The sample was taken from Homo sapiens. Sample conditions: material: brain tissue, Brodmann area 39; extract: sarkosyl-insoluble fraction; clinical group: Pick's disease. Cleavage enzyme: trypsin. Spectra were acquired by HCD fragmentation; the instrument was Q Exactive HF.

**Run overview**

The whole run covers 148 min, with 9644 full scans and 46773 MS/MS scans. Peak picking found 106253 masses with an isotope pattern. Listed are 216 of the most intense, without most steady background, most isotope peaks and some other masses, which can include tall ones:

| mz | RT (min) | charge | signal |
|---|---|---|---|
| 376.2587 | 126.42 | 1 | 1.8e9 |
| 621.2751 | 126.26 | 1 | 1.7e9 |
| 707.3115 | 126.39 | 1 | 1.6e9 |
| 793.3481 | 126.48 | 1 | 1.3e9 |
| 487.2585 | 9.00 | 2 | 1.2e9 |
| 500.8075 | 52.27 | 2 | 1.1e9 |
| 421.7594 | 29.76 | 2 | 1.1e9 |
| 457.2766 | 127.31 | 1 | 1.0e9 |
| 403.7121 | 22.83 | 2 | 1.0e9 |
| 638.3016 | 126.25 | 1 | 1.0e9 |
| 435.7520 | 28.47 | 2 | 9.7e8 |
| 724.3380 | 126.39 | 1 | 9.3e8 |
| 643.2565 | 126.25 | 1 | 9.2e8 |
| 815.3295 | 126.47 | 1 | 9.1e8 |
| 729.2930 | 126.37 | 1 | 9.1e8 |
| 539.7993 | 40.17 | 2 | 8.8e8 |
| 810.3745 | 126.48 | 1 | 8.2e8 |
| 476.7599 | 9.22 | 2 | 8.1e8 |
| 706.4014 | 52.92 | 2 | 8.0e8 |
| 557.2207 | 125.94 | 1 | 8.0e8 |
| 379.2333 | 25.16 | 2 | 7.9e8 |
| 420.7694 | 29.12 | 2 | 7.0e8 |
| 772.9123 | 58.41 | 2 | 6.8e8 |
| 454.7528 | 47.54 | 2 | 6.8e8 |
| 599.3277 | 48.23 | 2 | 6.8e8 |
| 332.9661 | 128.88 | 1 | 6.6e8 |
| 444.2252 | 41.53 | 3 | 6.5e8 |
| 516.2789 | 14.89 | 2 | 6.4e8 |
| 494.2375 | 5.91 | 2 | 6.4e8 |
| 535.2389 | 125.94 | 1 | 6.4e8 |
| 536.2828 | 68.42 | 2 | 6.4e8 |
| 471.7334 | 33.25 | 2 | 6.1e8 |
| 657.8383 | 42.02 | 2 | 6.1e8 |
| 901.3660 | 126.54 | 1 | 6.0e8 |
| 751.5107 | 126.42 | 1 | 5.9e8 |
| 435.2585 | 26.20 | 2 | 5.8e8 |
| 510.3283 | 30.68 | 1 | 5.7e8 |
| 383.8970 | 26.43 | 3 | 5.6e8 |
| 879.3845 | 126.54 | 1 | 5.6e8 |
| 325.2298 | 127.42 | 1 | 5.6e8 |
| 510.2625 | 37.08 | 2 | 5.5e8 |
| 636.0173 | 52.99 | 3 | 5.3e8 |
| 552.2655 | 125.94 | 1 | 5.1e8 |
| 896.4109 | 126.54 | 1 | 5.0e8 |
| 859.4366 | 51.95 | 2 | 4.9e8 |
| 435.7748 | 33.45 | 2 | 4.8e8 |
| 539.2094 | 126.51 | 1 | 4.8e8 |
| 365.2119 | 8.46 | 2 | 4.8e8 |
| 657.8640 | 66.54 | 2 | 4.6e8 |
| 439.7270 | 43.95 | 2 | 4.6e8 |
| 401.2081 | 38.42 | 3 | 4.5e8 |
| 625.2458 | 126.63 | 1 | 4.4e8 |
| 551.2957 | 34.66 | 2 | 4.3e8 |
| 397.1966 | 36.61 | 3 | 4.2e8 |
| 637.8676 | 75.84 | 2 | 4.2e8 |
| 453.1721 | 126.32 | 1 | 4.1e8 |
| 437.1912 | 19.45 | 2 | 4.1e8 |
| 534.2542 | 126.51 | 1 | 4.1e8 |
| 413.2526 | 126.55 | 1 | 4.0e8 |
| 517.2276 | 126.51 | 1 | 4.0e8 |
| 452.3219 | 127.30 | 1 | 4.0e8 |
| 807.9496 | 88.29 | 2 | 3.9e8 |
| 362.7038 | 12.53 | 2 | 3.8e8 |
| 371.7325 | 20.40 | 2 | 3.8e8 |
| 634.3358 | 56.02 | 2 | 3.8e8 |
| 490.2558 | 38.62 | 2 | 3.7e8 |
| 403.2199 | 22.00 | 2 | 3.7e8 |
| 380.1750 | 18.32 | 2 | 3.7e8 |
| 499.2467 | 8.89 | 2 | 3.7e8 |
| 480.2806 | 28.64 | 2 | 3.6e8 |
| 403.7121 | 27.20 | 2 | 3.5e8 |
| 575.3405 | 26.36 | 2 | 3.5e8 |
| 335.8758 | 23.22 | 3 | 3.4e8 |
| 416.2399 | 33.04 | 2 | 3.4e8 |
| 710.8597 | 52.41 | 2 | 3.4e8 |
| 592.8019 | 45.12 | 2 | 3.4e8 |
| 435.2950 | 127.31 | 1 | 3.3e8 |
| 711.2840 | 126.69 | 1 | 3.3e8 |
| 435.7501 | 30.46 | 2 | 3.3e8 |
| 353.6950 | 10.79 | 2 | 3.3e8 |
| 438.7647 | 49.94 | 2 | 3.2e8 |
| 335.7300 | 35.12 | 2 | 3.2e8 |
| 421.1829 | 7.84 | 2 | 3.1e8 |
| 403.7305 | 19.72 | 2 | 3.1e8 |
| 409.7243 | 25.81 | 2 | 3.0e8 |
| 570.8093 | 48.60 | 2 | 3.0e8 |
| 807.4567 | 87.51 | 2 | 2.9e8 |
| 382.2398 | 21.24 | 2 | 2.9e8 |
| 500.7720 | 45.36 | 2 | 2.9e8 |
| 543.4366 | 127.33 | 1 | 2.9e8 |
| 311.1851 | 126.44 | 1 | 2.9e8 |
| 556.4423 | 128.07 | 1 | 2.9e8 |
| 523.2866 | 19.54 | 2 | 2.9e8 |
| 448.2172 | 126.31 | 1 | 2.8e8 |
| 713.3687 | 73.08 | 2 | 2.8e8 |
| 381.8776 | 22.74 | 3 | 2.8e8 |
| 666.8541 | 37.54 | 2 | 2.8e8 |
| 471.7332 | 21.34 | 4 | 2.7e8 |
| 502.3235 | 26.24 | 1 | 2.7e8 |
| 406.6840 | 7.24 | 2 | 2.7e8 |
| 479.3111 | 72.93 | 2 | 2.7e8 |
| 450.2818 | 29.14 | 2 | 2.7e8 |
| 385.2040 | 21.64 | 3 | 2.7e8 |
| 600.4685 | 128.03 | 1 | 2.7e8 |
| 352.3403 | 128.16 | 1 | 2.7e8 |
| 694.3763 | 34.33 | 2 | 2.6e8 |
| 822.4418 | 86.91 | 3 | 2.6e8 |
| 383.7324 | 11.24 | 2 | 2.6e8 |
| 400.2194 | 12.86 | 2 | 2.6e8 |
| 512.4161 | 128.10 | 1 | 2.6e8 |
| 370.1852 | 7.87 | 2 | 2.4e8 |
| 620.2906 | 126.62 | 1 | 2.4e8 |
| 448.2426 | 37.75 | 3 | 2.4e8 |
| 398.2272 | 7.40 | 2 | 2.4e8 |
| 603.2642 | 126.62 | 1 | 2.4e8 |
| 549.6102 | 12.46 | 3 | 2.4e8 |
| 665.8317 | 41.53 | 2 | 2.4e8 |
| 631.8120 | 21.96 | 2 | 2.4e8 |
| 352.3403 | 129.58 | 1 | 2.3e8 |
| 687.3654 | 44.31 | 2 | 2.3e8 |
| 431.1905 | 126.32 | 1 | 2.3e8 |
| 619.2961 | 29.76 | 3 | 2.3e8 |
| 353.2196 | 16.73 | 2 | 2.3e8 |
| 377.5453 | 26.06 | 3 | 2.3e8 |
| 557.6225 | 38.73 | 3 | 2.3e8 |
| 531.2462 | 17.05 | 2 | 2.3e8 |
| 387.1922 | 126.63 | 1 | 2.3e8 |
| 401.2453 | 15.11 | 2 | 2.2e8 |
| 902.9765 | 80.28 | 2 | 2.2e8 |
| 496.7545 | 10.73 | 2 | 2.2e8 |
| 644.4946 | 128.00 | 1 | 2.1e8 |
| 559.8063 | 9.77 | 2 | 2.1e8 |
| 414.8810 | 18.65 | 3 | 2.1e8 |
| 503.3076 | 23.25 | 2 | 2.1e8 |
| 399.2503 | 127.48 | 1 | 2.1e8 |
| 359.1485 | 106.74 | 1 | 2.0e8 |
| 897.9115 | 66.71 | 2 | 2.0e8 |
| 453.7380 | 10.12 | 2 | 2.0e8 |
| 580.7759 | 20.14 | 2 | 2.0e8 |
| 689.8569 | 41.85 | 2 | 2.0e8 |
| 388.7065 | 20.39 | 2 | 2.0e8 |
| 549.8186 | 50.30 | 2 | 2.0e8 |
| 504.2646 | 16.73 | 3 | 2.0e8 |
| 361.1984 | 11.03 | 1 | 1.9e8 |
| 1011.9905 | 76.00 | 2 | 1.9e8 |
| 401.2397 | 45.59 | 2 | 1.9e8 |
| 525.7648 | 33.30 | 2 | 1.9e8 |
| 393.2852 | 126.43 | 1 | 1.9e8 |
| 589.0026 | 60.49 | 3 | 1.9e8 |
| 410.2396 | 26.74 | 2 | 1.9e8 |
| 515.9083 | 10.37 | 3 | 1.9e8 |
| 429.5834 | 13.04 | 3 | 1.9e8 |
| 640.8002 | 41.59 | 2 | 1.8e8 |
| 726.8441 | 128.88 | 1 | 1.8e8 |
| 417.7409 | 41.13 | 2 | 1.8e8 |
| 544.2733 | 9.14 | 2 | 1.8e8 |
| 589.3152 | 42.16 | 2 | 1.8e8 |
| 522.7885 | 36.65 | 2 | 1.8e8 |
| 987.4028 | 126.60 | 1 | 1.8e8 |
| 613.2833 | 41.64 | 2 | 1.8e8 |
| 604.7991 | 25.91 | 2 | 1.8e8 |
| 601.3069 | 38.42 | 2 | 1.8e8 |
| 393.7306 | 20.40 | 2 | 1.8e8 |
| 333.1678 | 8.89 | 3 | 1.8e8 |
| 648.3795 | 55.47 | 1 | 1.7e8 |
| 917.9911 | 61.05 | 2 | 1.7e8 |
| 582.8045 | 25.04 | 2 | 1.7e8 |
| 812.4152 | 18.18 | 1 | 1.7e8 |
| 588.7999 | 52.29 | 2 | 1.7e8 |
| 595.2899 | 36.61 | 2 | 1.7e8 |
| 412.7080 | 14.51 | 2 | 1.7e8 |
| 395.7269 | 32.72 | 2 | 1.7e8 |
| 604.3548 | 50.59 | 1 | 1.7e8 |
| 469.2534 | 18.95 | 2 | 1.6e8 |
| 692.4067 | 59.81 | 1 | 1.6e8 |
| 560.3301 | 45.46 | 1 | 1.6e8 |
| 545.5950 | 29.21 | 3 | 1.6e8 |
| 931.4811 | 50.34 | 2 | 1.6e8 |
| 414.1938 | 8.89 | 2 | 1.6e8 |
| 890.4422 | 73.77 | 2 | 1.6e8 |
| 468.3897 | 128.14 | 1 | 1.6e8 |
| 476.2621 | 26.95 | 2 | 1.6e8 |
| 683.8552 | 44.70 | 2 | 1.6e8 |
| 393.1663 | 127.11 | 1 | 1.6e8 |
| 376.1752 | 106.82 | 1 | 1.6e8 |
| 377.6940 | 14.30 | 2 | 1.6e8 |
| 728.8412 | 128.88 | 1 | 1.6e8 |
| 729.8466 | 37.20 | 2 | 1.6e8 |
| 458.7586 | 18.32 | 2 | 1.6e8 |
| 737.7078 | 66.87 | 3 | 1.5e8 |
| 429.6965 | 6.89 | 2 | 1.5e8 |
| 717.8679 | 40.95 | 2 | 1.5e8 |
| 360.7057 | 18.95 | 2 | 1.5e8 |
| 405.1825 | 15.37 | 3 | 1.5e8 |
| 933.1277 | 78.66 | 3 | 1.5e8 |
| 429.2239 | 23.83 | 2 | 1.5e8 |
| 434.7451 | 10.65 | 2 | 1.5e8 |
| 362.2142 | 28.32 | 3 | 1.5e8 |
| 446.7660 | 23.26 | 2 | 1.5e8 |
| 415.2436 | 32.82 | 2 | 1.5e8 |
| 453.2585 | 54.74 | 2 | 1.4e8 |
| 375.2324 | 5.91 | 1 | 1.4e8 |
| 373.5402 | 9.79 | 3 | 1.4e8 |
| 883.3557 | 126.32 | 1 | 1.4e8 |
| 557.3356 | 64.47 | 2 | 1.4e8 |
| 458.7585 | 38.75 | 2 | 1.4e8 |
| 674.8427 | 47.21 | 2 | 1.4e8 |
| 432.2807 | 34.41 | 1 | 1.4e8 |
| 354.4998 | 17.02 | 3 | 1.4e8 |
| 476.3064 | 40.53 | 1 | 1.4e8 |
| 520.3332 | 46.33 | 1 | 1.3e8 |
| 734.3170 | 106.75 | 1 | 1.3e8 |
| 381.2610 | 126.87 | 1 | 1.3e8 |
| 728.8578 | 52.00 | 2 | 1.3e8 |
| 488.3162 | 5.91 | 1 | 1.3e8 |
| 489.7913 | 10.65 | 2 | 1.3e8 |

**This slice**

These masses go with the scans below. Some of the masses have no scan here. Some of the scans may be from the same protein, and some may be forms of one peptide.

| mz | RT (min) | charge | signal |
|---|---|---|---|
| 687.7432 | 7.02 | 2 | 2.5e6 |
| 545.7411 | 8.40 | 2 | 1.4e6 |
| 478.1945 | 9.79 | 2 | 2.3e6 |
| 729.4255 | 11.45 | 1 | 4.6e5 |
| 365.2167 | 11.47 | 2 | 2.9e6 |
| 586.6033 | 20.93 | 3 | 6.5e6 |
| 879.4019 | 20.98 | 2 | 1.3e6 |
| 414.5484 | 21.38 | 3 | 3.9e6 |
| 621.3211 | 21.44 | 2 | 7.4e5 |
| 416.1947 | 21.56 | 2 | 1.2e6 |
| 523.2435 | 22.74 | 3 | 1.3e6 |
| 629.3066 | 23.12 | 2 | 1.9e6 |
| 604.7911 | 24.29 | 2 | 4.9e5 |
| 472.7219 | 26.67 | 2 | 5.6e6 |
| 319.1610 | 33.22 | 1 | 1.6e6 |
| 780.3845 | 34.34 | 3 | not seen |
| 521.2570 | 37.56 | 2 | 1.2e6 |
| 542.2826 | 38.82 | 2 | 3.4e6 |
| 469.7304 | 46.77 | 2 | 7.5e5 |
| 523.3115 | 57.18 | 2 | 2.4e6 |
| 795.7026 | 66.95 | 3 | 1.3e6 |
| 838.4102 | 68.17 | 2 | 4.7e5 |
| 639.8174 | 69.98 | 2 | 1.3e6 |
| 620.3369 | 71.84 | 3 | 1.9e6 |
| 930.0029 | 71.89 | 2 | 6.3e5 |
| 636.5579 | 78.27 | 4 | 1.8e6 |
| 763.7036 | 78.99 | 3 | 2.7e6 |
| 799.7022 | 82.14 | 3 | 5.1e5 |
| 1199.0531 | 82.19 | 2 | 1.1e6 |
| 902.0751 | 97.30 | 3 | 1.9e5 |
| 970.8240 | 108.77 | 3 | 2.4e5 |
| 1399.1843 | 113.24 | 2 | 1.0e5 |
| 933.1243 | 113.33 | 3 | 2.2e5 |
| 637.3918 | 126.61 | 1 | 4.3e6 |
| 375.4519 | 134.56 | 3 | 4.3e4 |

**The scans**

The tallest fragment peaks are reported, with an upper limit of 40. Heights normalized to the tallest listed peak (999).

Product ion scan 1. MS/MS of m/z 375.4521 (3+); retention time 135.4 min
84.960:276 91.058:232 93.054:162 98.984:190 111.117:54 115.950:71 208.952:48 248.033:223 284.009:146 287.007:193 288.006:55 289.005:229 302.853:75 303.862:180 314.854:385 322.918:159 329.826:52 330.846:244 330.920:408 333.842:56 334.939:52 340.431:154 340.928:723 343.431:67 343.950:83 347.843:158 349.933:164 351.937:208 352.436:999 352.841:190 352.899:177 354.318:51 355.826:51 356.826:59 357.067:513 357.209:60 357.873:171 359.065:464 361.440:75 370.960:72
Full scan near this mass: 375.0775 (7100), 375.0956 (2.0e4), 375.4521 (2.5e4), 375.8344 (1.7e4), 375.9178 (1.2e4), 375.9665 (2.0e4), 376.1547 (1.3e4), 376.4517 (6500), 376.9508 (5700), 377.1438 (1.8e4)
Rank 1: no confident match

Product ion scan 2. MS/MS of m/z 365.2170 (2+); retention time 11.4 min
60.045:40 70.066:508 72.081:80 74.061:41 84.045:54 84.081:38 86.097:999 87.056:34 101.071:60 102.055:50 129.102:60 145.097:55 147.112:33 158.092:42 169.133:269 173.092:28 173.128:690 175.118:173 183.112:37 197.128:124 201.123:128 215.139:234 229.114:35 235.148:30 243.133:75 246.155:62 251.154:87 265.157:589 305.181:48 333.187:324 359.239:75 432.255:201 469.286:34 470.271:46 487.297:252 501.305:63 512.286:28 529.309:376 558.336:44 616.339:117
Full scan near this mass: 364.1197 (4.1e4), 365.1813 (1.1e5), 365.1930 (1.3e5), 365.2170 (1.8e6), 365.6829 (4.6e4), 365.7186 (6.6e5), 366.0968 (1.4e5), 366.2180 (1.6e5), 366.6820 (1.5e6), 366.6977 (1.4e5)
Rank 1: SIPVSAR 0.99
What each peak is:
* 60.045 = a1
* 70.066 = immonium P
* 72.081 = immonium V
* 86.097 = immonium L/I
* 158.092 = y1-NH3
* 169.133 = int PV-CO
* 173.128 = a2
* 175.118 = y1
* 183.112 = b2-H2O
* 197.128 = int PV
* 201.123 = b2
* 246.155 = y2
* 265.157 = y5++
* 333.187 = y3
* 432.255 = y4
* 512.286 = y5-NH3
* 529.309 = y5

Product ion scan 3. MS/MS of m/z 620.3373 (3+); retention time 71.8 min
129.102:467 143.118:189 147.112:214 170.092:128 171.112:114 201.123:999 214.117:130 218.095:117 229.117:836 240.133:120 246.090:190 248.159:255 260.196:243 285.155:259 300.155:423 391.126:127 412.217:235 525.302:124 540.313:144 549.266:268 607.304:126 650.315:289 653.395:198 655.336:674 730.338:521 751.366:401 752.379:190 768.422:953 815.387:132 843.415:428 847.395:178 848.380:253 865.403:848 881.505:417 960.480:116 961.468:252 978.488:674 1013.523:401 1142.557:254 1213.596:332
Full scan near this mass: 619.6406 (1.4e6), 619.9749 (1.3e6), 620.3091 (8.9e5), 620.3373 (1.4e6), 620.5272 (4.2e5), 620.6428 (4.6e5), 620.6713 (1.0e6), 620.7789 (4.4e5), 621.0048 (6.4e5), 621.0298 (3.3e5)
Rank 1: DLKPSNLLLNTTC[Propionamide]DLK 0.85; or DLKPSNLLINTTC[Propionamide]DLK 0.10
The sequence fits with Ile and with Leu.
What each peak is under the best match:
* 129.102 = y1-H2O
* 147.112 = y1
* 201.123 = a2
* 229.117 = b2
* 260.196 = y2
* 391.126 = int TC[Propionamide]D
* 412.217 = int PSNL
* 525.302 = int PSNLL
* 549.266 = y4
* 650.315 = y5
* 655.336 = b6
* 751.366 = y6
* 768.422 = b7
* 847.395 = y7-H2O
* 848.380 = y7-NH3
* 865.403 = y7
* 881.505 = b8
* 960.480 = y8-H2O
* 961.468 = y8-NH3
* 978.488 = y8
Probably co-isolated: VEAVNMAEGIIHDTETK (3+, m/z 619.64): y2 248.159, b3 300.155, y6 730.338, y7 843.415, y9 1013.523, y10 1142.557, y11 1213.596

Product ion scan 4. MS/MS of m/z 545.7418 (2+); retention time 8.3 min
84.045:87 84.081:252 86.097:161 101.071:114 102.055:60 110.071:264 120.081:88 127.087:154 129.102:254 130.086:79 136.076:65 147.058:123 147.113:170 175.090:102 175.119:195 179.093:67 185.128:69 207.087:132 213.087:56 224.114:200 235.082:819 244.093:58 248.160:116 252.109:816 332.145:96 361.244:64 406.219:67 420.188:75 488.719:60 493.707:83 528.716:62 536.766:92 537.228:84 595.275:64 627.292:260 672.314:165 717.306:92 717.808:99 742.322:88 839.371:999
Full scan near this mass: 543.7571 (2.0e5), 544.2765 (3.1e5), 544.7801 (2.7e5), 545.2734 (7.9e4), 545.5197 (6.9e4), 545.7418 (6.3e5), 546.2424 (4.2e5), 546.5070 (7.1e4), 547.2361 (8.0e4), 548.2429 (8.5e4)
Rank 1: NHPDMYSAR 0.99
What each peak is:
* 110.071 = immonium H
* 136.076 = immonium Y
* 175.119 = y1
* 213.087 = int PD
* 224.114 = a2
* 235.082 = b2-NH3
* 252.109 = b2
* 420.188 = y7++
* 488.719 = y8++
* 537.228 = precursor-NH3++
* 627.292 = y5
* 742.322 = y6
* 839.371 = y7

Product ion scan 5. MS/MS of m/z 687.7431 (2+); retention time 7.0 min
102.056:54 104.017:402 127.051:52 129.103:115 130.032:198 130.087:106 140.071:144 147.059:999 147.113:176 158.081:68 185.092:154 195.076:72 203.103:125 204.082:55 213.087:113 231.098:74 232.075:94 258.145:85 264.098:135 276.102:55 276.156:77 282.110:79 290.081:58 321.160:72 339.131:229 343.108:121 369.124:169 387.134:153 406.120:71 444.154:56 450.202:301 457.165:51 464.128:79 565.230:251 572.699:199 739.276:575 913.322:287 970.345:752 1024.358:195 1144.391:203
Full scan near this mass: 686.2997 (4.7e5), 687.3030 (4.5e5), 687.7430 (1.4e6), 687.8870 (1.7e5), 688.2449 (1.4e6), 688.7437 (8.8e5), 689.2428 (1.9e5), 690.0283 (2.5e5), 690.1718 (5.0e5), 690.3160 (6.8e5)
Rank 1: ETC[Propionamide]GC[Propionamide]C[Propionamide]DC[Propionamide]EK 0.99
What each peak is:
* 102.056 = a1
* 129.103 = y1-H2O
* 130.087 = y1-NH3
* 147.113 = y1
* 203.103 = a2
* 204.082 = int C[Propionamide]G-CO
* 213.087 = b2-H2O
* 231.098 = b2
* 232.075 = int C[Propionamide]G
* 258.145 = y2-H2O
* 276.102 = int TC[Propionamide]
* 276.156 = y2
* 290.081 = int C[Propionamide]D
* 387.134 = b3-H2O
* 406.120 = int C[Propionamide]GC[Propionamide]
* 444.154 = b4-H2O
* 450.202 = y3
* 457.165 = y6++
* 464.128 = int C[Propionamide]C[Propionamide]D
* 565.230 = y4
* 572.699 = y8++
* 739.276 = y5
* 913.322 = y6
* 970.345 = y7
* 1144.391 = y8

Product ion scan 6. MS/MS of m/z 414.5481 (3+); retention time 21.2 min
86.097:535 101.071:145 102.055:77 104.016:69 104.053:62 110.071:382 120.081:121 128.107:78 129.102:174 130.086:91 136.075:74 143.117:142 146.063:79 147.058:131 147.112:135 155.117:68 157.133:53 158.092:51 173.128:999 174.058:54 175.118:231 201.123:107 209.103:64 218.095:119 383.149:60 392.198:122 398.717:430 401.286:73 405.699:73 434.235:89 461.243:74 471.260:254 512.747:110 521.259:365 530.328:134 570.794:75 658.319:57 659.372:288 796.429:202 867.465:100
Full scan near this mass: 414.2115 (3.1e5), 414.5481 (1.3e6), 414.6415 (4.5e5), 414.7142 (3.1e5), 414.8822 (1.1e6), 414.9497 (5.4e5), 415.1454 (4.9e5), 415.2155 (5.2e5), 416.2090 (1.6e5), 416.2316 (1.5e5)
Rank 1: TVC[Propionamide]AHEELLR 0.99
What each peak is:
* 86.097 = immonium L/I
* 102.055 = immonium E
* 110.071 = immonium H
* 158.092 = y1-NH3
* 173.128 = a2
* 175.118 = y1
* 201.123 = b2
* 209.103 = int AH
* 383.149 = int C[Propionamide]AH
* 398.717 = y6++
* 401.286 = y3
* 434.235 = y7++
* 512.747 = y8-NH3++
* 521.259 = y8++
* 530.328 = y4
* 570.794 = y9++
* 659.372 = y5
* 796.429 = y6
* 867.465 = y7

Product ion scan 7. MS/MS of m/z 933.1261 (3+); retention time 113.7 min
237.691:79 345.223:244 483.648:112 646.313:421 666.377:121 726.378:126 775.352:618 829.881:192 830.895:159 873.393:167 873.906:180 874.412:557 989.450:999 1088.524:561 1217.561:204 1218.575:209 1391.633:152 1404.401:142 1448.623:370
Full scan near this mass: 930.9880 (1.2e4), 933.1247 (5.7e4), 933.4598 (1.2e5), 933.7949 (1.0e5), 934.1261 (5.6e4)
Rank 1: ASEDPLLNLVSPLGC[Propionamide]EVDVEEGDLGR 0.90
What each peak is:
* 345.223 = y3
* 646.313 = y6
* 726.378 = b7
* 775.352 = y7
* 829.881 = y15++
* 873.393 = y16++
* 874.412 = y8
* 989.450 = y9
* 1088.524 = y10
* 1217.561 = y11
* 1391.633 = y12
* 1448.623 = y13

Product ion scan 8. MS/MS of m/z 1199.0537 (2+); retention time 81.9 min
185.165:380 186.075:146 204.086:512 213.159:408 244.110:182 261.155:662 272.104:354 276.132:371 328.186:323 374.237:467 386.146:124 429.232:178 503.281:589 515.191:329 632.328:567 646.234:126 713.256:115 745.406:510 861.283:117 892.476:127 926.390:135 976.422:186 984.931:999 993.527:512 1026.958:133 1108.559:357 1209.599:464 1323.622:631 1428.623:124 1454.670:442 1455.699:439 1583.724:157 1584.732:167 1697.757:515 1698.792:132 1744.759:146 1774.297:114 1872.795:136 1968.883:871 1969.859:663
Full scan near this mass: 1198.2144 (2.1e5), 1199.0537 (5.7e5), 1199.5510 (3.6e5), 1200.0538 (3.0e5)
Rank 1: IVDTPC[Propionamide]NEMNTDTFLEEINK 0.99
What each peak is:
* 185.165 = a2
* 213.159 = b2
* 244.110 = int PC[Propionamide]-CO
* 261.155 = y2
* 272.104 = int PC[Propionamide]
* 328.186 = b3
* 374.237 = y3
* 386.146 = int PC[Propionamide]N
* 429.232 = b4
* 503.281 = y4
* 515.191 = int PC[Propionamide]NE
* 632.328 = y5
* 646.234 = int PC[Propionamide]NEM
* 745.406 = y6
* 892.476 = y7
* 926.390 = b8-NH3
* 976.422 = y16-NH3++
* 984.931 = y16++
* 993.527 = y8
* 1026.958 = y17-NH3++
* 1108.559 = y9
* 1209.599 = y10
* 1323.622 = y11
* 1454.670 = y12
* 1583.724 = y13
* 1584.732 = y13 isotope
* 1697.757 = y14
* 1968.883 = y16

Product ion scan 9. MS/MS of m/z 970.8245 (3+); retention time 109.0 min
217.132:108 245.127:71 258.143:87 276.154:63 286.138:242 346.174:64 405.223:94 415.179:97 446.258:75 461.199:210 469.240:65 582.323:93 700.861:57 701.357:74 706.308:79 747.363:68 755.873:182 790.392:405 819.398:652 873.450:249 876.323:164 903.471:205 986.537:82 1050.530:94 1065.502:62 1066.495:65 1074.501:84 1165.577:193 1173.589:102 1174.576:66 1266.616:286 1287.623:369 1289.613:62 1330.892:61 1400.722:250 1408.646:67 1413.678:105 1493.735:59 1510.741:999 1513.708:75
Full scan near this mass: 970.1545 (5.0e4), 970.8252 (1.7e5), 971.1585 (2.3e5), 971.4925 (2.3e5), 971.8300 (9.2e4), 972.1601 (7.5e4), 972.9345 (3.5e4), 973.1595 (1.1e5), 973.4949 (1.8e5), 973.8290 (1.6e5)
Rank 1: DGIEPGHIPGTVNIPFTDFLSQEGLEK 0.99
What each peak is:
* 217.132 = int PF-CO
* 245.127 = int PF
* 258.143 = a3
* 276.154 = y2
* 286.138 = b3
* 346.174 = int PFT
* 405.223 = int PGHI
* 415.179 = b4
* 446.258 = y4
* 461.199 = int PFTD
* 469.240 = int PGTVN
* 582.323 = int PGTVNI
* 700.861 = b14++
* 701.357 = b14++ isotope
* 706.308 = b7
* 747.363 = y13-NH3++
* 755.873 = y13++
* 790.392 = y7
* 819.398 = b8
* 873.450 = b17++
* 903.471 = y8
* 1050.530 = y9
* 1074.501 = b11
* 1165.577 = y10
* 1173.589 = b12
* 1266.616 = y11
* 1287.623 = b13
* 1400.722 = b14
* 1413.678 = y12
* 1493.735 = y13-NH3
* 1510.741 = y13

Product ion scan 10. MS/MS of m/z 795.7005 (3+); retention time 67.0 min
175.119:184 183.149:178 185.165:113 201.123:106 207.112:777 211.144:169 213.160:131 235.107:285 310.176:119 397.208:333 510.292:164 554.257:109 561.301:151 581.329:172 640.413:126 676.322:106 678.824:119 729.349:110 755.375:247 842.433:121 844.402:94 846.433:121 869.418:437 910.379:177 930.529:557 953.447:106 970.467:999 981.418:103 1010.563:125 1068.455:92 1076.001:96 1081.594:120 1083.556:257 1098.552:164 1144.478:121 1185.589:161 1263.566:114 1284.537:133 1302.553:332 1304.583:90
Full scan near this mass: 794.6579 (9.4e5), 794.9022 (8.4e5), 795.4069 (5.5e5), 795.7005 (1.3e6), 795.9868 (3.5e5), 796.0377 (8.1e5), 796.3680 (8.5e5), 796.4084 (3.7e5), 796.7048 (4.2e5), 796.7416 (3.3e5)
Rank 1: SFSTFDKDTDSAITNC[Propionamide]ALSYK 0.99
What each peak is:
* 201.123 = int LS
* 207.112 = a2
* 235.107 = b2
* 310.176 = y2
* 397.208 = y3
* 510.292 = y4
* 581.329 = y5
* 678.824 = y12++
* 729.349 = y13++
* 755.375 = y6
* 869.418 = y7
* 953.447 = y8-NH3
* 970.467 = y8
* 1076.001 = y19++
* 1083.556 = y9
* 1144.478 = b10
* 1284.537 = b12-H2O
* 1302.553 = b12

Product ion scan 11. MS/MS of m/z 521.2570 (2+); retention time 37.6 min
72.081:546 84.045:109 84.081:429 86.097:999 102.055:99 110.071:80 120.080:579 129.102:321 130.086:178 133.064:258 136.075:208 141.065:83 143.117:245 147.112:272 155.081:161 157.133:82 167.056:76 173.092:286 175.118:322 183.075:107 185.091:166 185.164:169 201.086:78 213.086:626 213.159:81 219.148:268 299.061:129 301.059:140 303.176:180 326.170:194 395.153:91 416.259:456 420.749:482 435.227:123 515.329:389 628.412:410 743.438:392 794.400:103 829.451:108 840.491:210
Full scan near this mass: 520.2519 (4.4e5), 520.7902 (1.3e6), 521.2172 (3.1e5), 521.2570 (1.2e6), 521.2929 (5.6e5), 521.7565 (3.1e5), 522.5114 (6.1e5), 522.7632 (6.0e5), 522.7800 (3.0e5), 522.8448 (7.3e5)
Rank 1: none found
Part of the spectrum fits: EAPDLVLQR (2+, m/z 520.79): y1 175.118, b2 201.086, y2 303.176, y3 416.259, y4 515.329, y5 628.412, y6 743.438, y7 840.491

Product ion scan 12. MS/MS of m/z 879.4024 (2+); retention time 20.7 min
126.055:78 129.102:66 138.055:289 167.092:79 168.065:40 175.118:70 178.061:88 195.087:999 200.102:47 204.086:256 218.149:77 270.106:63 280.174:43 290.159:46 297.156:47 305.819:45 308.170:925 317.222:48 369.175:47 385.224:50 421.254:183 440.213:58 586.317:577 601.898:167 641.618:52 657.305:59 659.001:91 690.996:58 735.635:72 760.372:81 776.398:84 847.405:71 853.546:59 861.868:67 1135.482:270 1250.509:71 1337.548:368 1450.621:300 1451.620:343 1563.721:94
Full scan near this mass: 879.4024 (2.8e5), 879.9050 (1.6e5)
Rank 1: GHIISDGGC[Propionamide]SC[Propionamide]PGDVAK 0.99
What each peak is:
* 129.102 = y1-H2O
* 167.092 = a2
* 195.087 = b2
* 218.149 = y2
* 270.106 = int PGD
* 280.174 = a3
* 290.159 = b3-H2O
* 308.170 = b3
* 369.175 = int PGDV
* 421.254 = b4
* 440.213 = int PGDVA
* 586.317 = y6
* 1135.482 = y11
* 1250.509 = y12
* 1337.548 = y13
* 1450.621 = y14
* 1451.620 = y14 isotope
* 1563.721 = y15

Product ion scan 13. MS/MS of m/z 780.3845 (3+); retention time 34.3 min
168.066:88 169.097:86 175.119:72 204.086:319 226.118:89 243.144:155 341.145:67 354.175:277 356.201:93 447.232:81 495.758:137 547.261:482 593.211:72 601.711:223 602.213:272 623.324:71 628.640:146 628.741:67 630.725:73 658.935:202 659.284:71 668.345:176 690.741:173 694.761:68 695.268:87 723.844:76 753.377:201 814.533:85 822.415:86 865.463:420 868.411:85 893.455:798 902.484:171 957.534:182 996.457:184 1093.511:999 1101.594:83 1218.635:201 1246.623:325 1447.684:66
Rank 1: AGARPGGTPGAPAGQPGADGESVFSK 0.90
What each peak is:
* 169.097 = int AP
* 226.118 = int QP
* 341.145 = int PGAD
* 354.175 = int PAGQ
* 356.201 = b4
* 447.232 = b11++
* 495.758 = b12++
* 547.261 = y11++
* 668.345 = b8
* 723.844 = y15++
* 753.377 = y7
* 822.415 = b10
* 865.463 = a11
* 868.411 = y8
* 893.455 = b11
* 996.457 = y10
* 1093.511 = y11
* 1218.635 = a15
* 1246.623 = b15

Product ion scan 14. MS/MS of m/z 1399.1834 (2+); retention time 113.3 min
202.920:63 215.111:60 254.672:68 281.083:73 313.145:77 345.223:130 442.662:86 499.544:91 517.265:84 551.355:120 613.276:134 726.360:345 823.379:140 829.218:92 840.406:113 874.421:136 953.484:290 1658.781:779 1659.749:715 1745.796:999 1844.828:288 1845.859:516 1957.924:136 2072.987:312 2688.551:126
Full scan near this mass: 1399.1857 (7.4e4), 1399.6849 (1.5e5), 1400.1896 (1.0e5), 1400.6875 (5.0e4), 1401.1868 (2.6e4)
Rank 1: ASEDPLLNLVSPLGC[Propionamide]EVDVEEGDLGR 0.90
What each peak is:
* 215.111 = y2-NH3
* 345.223 = y3
* 517.265 = y5
* 551.355 = int PLLNL
* 613.276 = b6
* 726.360 = b7
* 823.379 = b8-NH3
* 840.406 = b8
* 874.421 = y8
* 953.484 = b9
* 1658.781 = y15
* 1745.796 = y16
* 1844.828 = y17
* 1957.924 = y18

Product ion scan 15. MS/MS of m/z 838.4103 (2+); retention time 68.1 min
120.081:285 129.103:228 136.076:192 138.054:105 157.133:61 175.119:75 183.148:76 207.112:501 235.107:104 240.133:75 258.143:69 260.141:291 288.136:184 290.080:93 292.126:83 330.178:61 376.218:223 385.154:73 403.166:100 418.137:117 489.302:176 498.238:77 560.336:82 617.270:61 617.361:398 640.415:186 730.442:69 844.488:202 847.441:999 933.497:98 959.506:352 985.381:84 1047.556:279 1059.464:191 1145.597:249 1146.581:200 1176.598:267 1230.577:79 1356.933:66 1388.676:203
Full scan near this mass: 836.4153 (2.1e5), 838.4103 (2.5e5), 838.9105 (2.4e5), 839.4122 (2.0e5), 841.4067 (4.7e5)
Rank 1: IC[Propionamide]DQWDNLGALTQK 0.99
What each peak is:
* 129.103 = y1-H2O
* 258.143 = y2-NH3
* 260.141 = a2
* 288.136 = b2
* 376.218 = y3
* 385.154 = b3-H2O
* 403.166 = b3
* 418.137 = int C[Propionamide]DQ
* 489.302 = y4
* 560.336 = y5
* 617.361 = y6
* 730.442 = y7
* 844.488 = y8
* 959.506 = y9
* 1059.464 = b8
* 1145.597 = y10
* 1388.676 = y12

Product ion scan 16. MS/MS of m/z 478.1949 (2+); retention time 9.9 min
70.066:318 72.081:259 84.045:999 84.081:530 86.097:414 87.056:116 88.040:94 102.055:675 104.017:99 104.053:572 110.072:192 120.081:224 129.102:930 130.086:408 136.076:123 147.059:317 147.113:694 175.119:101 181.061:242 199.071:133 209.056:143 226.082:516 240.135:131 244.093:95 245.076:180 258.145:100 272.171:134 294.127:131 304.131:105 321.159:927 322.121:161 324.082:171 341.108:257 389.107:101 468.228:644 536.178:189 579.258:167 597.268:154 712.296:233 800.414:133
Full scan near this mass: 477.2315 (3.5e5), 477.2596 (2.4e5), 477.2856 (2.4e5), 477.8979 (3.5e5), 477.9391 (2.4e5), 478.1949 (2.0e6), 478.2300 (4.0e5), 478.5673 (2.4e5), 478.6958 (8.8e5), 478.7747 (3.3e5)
Rank 1: ENDEFC[Propionamide]K 0.99
What each peak is:
* 84.045 = immonium E-H2O
* 84.081 = immonium K-NH3
* 87.056 = immonium N
* 88.040 = immonium D
* 102.055 = a1
* 120.081 = immonium F
* 129.102 = y1-H2O
* 130.086 = y1-NH3
* 147.113 = y1
* 226.082 = b2-H2O
* 244.093 = b2
* 245.076 = int DE
* 294.127 = int FC[Propionamide]-CO
* 304.131 = y2-NH3
* 321.159 = y2
* 322.121 = int FC[Propionamide]
* 341.108 = b3-H2O
* 468.228 = y3
* 579.258 = y4-H2O
* 597.268 = y4
* 712.296 = y5

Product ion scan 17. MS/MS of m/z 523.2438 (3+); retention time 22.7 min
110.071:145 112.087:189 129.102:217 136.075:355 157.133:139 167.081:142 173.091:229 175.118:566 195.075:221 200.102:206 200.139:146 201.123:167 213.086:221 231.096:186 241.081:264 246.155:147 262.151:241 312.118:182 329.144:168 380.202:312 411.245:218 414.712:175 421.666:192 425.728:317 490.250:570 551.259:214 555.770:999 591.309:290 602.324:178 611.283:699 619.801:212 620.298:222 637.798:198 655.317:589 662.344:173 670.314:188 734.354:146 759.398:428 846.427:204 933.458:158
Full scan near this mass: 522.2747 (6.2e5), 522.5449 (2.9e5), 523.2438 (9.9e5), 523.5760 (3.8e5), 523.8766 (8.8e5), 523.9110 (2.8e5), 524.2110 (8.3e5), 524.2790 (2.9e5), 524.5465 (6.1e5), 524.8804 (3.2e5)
Rank 1: EEAQMEVEQYRR 0.99
What each peak is:
* 112.087 = immonium R-NH3
* 136.075 = immonium Y
* 175.118 = y1
* 200.102 = int AQ
* 231.096 = a2
* 241.081 = b2-H2O
* 312.118 = b3-H2O
* 329.144 = int EAQ
* 425.728 = y6++
* 490.250 = y7++
* 555.770 = y8++
* 611.283 = y9-NH3++
* 619.801 = y9++
* 620.298 = y9++ isotope
* 655.317 = y10++
* 734.354 = y5-NH3

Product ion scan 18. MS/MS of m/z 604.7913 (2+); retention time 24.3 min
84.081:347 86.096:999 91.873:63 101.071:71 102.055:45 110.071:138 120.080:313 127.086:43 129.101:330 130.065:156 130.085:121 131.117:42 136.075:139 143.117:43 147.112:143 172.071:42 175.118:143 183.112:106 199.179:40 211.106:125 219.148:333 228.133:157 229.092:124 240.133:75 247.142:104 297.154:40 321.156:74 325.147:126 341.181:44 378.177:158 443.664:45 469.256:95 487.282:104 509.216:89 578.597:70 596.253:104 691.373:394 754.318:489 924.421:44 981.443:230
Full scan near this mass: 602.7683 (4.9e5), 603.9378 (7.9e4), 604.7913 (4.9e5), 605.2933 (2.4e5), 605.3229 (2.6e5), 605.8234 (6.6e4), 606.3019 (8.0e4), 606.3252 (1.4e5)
Rank 1: LNGGLGTSMGC[Propionamide]K 0.99
What each peak is:
* 84.081 = immonium K-NH3
* 86.096 = immonium L/I
* 129.101 = y1-H2O
* 130.085 = y1-NH3
* 147.112 = y1
* 172.071 = int NG
* 211.106 = b2-NH3
* 228.133 = b2
* 229.092 = int NGG
* 321.156 = y2
* 325.147 = b4-NH3
* 378.177 = y3
* 509.216 = y4
* 596.253 = y5
* 754.318 = y7
* 924.421 = y9
* 981.443 = y10

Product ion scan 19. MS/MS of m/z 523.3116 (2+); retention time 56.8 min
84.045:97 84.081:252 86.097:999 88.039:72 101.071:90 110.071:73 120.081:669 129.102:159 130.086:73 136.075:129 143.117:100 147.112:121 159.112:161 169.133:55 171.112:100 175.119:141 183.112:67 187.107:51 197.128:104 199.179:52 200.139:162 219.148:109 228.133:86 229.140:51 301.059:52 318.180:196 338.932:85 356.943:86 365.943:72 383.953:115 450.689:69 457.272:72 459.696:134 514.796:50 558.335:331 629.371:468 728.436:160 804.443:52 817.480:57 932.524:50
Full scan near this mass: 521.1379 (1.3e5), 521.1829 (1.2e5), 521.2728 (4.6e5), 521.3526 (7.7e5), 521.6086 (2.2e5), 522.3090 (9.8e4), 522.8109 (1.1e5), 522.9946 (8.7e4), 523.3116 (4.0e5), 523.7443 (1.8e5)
Rank 1: LGFVAGVINR 0.99
What each peak is:
* 86.097 = immonium L/I
* 120.081 = immonium F
* 143.117 = a2
* 171.112 = b2
* 175.119 = y1
* 200.139 = int IN-CO
* 228.133 = int IN
* 318.180 = b3
* 514.796 = precursor-NH3++
* 558.335 = y5
* 629.371 = y6
* 728.436 = y7
* 932.524 = y9

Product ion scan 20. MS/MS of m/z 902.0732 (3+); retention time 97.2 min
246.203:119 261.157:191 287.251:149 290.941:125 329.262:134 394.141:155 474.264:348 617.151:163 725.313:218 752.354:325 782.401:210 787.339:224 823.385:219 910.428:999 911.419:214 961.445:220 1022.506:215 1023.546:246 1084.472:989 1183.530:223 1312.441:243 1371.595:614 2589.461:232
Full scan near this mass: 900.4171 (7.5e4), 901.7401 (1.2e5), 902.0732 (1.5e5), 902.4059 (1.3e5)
Rank 1: YTNLSYIGEGAYGMVC[Propionamide]SAYDNVNK isolated at M+1 0.75; or YTN[Deamidated]LSYIGEGAYGMVC[Propionamide]SAYDNVNK 0.15
Either deamidation, or the instrument picked a heavier isotope.
What each peak is under the best match:
* 261.157 = y2
* 474.264 = y4
* 725.313 = b6-NH3
* 752.354 = y6
* 823.385 = y7
* 910.428 = y8
* 1084.472 = y9
* 1183.530 = y10
* 1371.595 = y12

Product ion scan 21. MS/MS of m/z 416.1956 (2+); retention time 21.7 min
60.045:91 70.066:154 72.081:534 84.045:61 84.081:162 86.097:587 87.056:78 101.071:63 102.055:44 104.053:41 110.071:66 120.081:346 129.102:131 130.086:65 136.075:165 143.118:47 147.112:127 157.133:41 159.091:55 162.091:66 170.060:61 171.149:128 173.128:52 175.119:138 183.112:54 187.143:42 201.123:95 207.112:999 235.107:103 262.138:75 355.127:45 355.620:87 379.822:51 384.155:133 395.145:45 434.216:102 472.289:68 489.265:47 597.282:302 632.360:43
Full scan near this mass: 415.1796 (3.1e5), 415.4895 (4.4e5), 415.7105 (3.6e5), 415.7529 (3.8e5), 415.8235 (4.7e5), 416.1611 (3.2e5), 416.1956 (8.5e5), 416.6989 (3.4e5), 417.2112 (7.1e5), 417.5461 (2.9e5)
Rank 1: SFSTFDK 0.90
What each peak is:
* 60.045 = a1
* 84.081 = immonium K-NH3
* 120.081 = immonium F
* 129.102 = y1-H2O
* 130.086 = y1-NH3
* 147.112 = y1
* 207.112 = a2
* 235.107 = b2
* 262.138 = y2
* 597.282 = y5

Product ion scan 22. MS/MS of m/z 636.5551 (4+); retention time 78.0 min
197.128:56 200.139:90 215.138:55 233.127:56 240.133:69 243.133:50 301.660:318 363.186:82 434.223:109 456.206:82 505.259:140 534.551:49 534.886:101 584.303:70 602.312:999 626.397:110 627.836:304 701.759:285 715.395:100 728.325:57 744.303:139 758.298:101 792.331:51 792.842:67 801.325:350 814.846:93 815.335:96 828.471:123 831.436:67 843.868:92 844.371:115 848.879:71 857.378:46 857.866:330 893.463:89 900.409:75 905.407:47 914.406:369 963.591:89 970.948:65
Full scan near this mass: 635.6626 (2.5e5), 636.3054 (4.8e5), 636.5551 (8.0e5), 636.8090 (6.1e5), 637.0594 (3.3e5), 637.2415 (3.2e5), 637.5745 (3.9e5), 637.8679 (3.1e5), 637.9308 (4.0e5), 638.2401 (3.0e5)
Rank 1: not identified

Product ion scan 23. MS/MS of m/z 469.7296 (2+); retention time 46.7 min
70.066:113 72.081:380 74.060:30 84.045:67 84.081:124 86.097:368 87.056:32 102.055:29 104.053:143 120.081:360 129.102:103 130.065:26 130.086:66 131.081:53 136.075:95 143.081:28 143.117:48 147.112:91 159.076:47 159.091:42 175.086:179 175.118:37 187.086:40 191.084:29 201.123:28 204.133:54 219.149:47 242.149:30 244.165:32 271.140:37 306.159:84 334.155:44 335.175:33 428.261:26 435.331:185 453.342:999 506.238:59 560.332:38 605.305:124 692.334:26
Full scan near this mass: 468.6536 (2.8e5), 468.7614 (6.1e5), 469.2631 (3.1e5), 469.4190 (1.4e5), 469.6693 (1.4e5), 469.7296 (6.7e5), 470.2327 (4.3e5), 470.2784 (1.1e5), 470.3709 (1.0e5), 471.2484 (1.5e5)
Rank 1: FWVGNMGK 0.99
What each peak is:
* 72.081 = immonium V
* 84.081 = immonium K-NH3
* 87.056 = immonium N
* 104.053 = immonium M
* 120.081 = immonium F
* 129.102 = y1-H2O
* 130.086 = y1-NH3
* 147.112 = y1
* 159.091 = immonium W
* 204.133 = y2
* 271.140 = int VGN
* 306.159 = a2
* 334.155 = b2
* 335.175 = y3
* 506.238 = y5
* 605.305 = y6

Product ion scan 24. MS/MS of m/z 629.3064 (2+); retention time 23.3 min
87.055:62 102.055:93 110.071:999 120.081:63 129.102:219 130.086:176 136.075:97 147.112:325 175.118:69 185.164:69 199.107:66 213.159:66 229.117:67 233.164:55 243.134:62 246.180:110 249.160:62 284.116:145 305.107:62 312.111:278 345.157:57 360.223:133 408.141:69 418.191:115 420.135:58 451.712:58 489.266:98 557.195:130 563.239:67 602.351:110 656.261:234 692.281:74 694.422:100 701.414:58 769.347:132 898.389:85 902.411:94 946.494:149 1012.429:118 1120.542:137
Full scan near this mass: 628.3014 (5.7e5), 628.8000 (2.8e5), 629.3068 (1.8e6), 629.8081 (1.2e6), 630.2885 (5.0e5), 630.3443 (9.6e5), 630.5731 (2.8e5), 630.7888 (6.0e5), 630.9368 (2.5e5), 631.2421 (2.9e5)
Rank 1: HC[Propionamide]NMVLENVK 0.99
What each peak is:
* 87.055 = immonium N
* 102.055 = immonium E
* 110.071 = immonium H
* 129.102 = y1-H2O
* 130.086 = y1-NH3
* 147.112 = y1
* 185.164 = int VL-CO
* 213.159 = int VL
* 243.134 = int LE
* 246.180 = y2
* 284.116 = a2
* 312.111 = b2
* 345.157 = int NMV
* 360.223 = y3
* 408.141 = b3-H2O
* 420.135 = int C[Propionamide]NM
* 489.266 = y4
* 557.195 = b4
* 602.351 = y5
* 656.261 = b5
* 701.414 = y6
* 769.347 = b6
* 898.389 = b7
* 946.494 = y8
* 1012.429 = b8
* 1120.542 = y9

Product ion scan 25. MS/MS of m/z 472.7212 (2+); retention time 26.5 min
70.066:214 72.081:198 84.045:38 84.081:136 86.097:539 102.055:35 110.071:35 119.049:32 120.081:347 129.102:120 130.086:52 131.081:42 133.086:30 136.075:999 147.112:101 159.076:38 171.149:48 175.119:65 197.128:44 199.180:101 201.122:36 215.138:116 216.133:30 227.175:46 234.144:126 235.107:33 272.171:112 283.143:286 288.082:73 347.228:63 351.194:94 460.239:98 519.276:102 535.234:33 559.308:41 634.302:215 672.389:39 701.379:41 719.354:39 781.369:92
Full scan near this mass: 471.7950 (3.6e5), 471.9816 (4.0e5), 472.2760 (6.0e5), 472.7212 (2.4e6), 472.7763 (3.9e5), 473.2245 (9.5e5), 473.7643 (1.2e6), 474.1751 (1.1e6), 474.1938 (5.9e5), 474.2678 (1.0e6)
Rank 1: YFDGDLSK 0.99
What each peak is:
* 84.081 = immonium K-NH3
* 86.097 = immonium L/I
* 120.081 = immonium F
* 129.102 = y1-H2O
* 130.086 = y1-NH3
* 136.075 = immonium Y
* 147.112 = y1
* 201.122 = int LS
* 216.133 = y2-H2O
* 234.144 = y2
* 283.143 = a2
* 288.082 = int DGD
* 347.228 = y3
* 519.276 = y5
* 634.302 = y6
* 781.369 = y7

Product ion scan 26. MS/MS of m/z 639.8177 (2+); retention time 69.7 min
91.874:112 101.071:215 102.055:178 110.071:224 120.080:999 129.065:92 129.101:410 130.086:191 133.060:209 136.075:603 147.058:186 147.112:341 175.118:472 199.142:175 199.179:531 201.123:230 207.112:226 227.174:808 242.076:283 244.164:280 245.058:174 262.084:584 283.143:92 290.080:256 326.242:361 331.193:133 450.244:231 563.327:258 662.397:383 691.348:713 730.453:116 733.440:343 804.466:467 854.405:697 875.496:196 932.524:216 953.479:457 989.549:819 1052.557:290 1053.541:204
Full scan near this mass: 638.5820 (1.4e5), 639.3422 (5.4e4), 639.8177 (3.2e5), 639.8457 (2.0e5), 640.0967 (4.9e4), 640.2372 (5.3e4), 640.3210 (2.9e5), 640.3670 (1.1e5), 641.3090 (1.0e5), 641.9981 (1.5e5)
Rank 1: DC[Propionamide]GGAAAVLGAFR 0.99
What each peak is:
* 120.080 = immonium F
* 175.118 = y1
* 262.084 = a2
* 290.080 = b2
* 450.244 = y4
* 563.327 = y5
* 662.397 = y6
* 733.440 = y7
* 804.466 = y8
* 875.496 = y9
* 932.524 = y10
* 989.549 = y11

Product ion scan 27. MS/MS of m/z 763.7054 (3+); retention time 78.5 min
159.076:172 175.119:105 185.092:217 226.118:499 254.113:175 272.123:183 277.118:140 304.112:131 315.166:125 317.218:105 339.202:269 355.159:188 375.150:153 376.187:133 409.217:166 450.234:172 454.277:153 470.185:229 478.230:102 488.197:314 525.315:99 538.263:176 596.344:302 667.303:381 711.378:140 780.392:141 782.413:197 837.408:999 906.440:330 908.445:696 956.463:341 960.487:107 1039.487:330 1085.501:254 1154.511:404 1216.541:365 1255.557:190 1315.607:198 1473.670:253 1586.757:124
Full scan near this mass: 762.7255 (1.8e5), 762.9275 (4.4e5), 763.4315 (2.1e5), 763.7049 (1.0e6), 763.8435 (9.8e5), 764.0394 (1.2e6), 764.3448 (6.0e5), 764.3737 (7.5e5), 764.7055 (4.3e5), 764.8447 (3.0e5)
Rank 1: TGVGYPQLSAVMEC[Propionamide]ADAAHGLK 0.99
What each peak is:
* 159.076 = b2
* 315.166 = b4
* 317.218 = y3
* 339.202 = int PQL
* 450.234 = a5
* 454.277 = y4
* 478.230 = b5
* 525.315 = y5
* 596.344 = y6
* 711.378 = y7
* 782.413 = y8
* 906.440 = y17++
* 956.463 = y9
* 1085.501 = y10
* 1216.541 = y11
* 1315.607 = y12
* 1473.670 = y14
* 1586.757 = y15

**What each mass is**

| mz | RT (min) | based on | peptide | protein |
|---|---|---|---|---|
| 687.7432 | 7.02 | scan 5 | ETC[Propionamide]GC[Propionamide]C[Propionamide]DC[Propionamide]EK | COL6A2 |
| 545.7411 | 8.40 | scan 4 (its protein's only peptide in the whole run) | NHPDMYSAR | NFASC (or a close relative) (rests on one peptide) |
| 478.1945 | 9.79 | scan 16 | ENDEFC[Propionamide]K | SORD |
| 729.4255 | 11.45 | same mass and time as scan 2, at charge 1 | SIPVSAR | TNC |
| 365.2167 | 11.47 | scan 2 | SIPVSAR | TNC |
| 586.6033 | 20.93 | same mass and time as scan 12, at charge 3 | GHIISDGGC[Propionamide]SC[Propionamide]PGDVAK | GMPR2 |
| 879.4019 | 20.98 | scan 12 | GHIISDGGC[Propionamide]SC[Propionamide]PGDVAK | GMPR2 |
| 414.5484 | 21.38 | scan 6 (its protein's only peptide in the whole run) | TVC[Propionamide]AHEELLR | MFAP2 (rests on one peptide) |
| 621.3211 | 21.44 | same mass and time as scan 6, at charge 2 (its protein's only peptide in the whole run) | TVC[Propionamide]AHEELLR | MFAP2 (rests on one peptide) |
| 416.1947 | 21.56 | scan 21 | SFSTFDK | TNC |
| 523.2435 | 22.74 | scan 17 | EEAQMEVEQYRR | ATP6V1G2 |
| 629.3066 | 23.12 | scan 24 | HC[Propionamide]NMVLENVK | SNRPD2 |
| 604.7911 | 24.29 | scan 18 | LNGGLGTSMGC[Propionamide]K | UGP2 |
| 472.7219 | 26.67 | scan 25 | YFDGDLSK | GNPDA2 |
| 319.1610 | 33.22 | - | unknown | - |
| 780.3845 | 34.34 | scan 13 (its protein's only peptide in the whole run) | AGARPGGTPGAPAGQPGADGESVFSK | BSN (rests on one peptide) |
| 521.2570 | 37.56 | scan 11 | unknown | - |
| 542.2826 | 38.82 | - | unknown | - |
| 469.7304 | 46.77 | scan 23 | FWVGNMGK | ACOX3 |
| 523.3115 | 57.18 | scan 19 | LGFVAGVINR | ATP6V0A1 |
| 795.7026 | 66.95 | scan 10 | SFSTFDKDTDSAITNC[Propionamide]ALSYK | TNC |
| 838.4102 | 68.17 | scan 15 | IC[Propionamide]DQWDNLGALTQK | ACTN1 |
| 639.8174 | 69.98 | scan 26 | DC[Propionamide]GGAAAVLGAFR | NPEPL1 |
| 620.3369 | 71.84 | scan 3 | DLKPSNLLLNTTC[Propionamide]DLK | MAPK1 (or a close relative) |
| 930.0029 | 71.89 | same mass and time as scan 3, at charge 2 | DLKPSNLLLNTTC[Propionamide]DLK | MAPK1 (or a close relative) |
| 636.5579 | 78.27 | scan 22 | unknown | - |
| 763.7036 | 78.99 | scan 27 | TGVGYPQLSAVMEC[Propionamide]ADAAHGLK | GMPR2 |
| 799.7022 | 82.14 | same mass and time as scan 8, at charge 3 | IVDTPC[Propionamide]NEMNTDTFLEEINK | NPEPL1 |
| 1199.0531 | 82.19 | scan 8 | IVDTPC[Propionamide]NEMNTDTFLEEINK | NPEPL1 |
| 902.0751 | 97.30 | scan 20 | YTNLSYIGEGAYGMVC[Propionamide]SAYDNVNK isolated at M+1 (uncertain) | MAPK1 |
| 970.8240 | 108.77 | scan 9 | DGIEPGHIPGTVNIPFTDFLSQEGLEK | MPST |
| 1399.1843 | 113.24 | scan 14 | ASEDPLLNLVSPLGC[Propionamide]EVDVEEGDLGR | NPEPL1 |
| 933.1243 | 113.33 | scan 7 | ASEDPLLNLVSPLGC[Propionamide]EVDVEEGDLGR | NPEPL1 |
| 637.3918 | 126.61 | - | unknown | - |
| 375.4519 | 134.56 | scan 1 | unknown | - |

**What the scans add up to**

- Scans 2, 10 and 21: 3 peptides of Tenascin (TNC, P24821). These scans cover residues 701-707 and 2121-2141 of its 2201 residues.
- Scans 3 and 20: 2 peptides of Mitogen-activated protein kinase 1 (MAPK1, P28482). These scans cover residues 25-48 and 149-164 of its 360 residues. 1 of the peptides could also come from a close relative.
- Scans 7, 8, 14 and 26: 3 peptides of Probable aminopeptidase NPEPL1 (NPEPL1, Q8NDH3). These scans cover residues 184-203, 283-295 and 490-515 of its 523 residues.
- Scans 12 and 27: 2 peptides of GMP reductase 2 (GMPR2, Q9P2T1). These scans cover residues 192-230 of its 348 residues.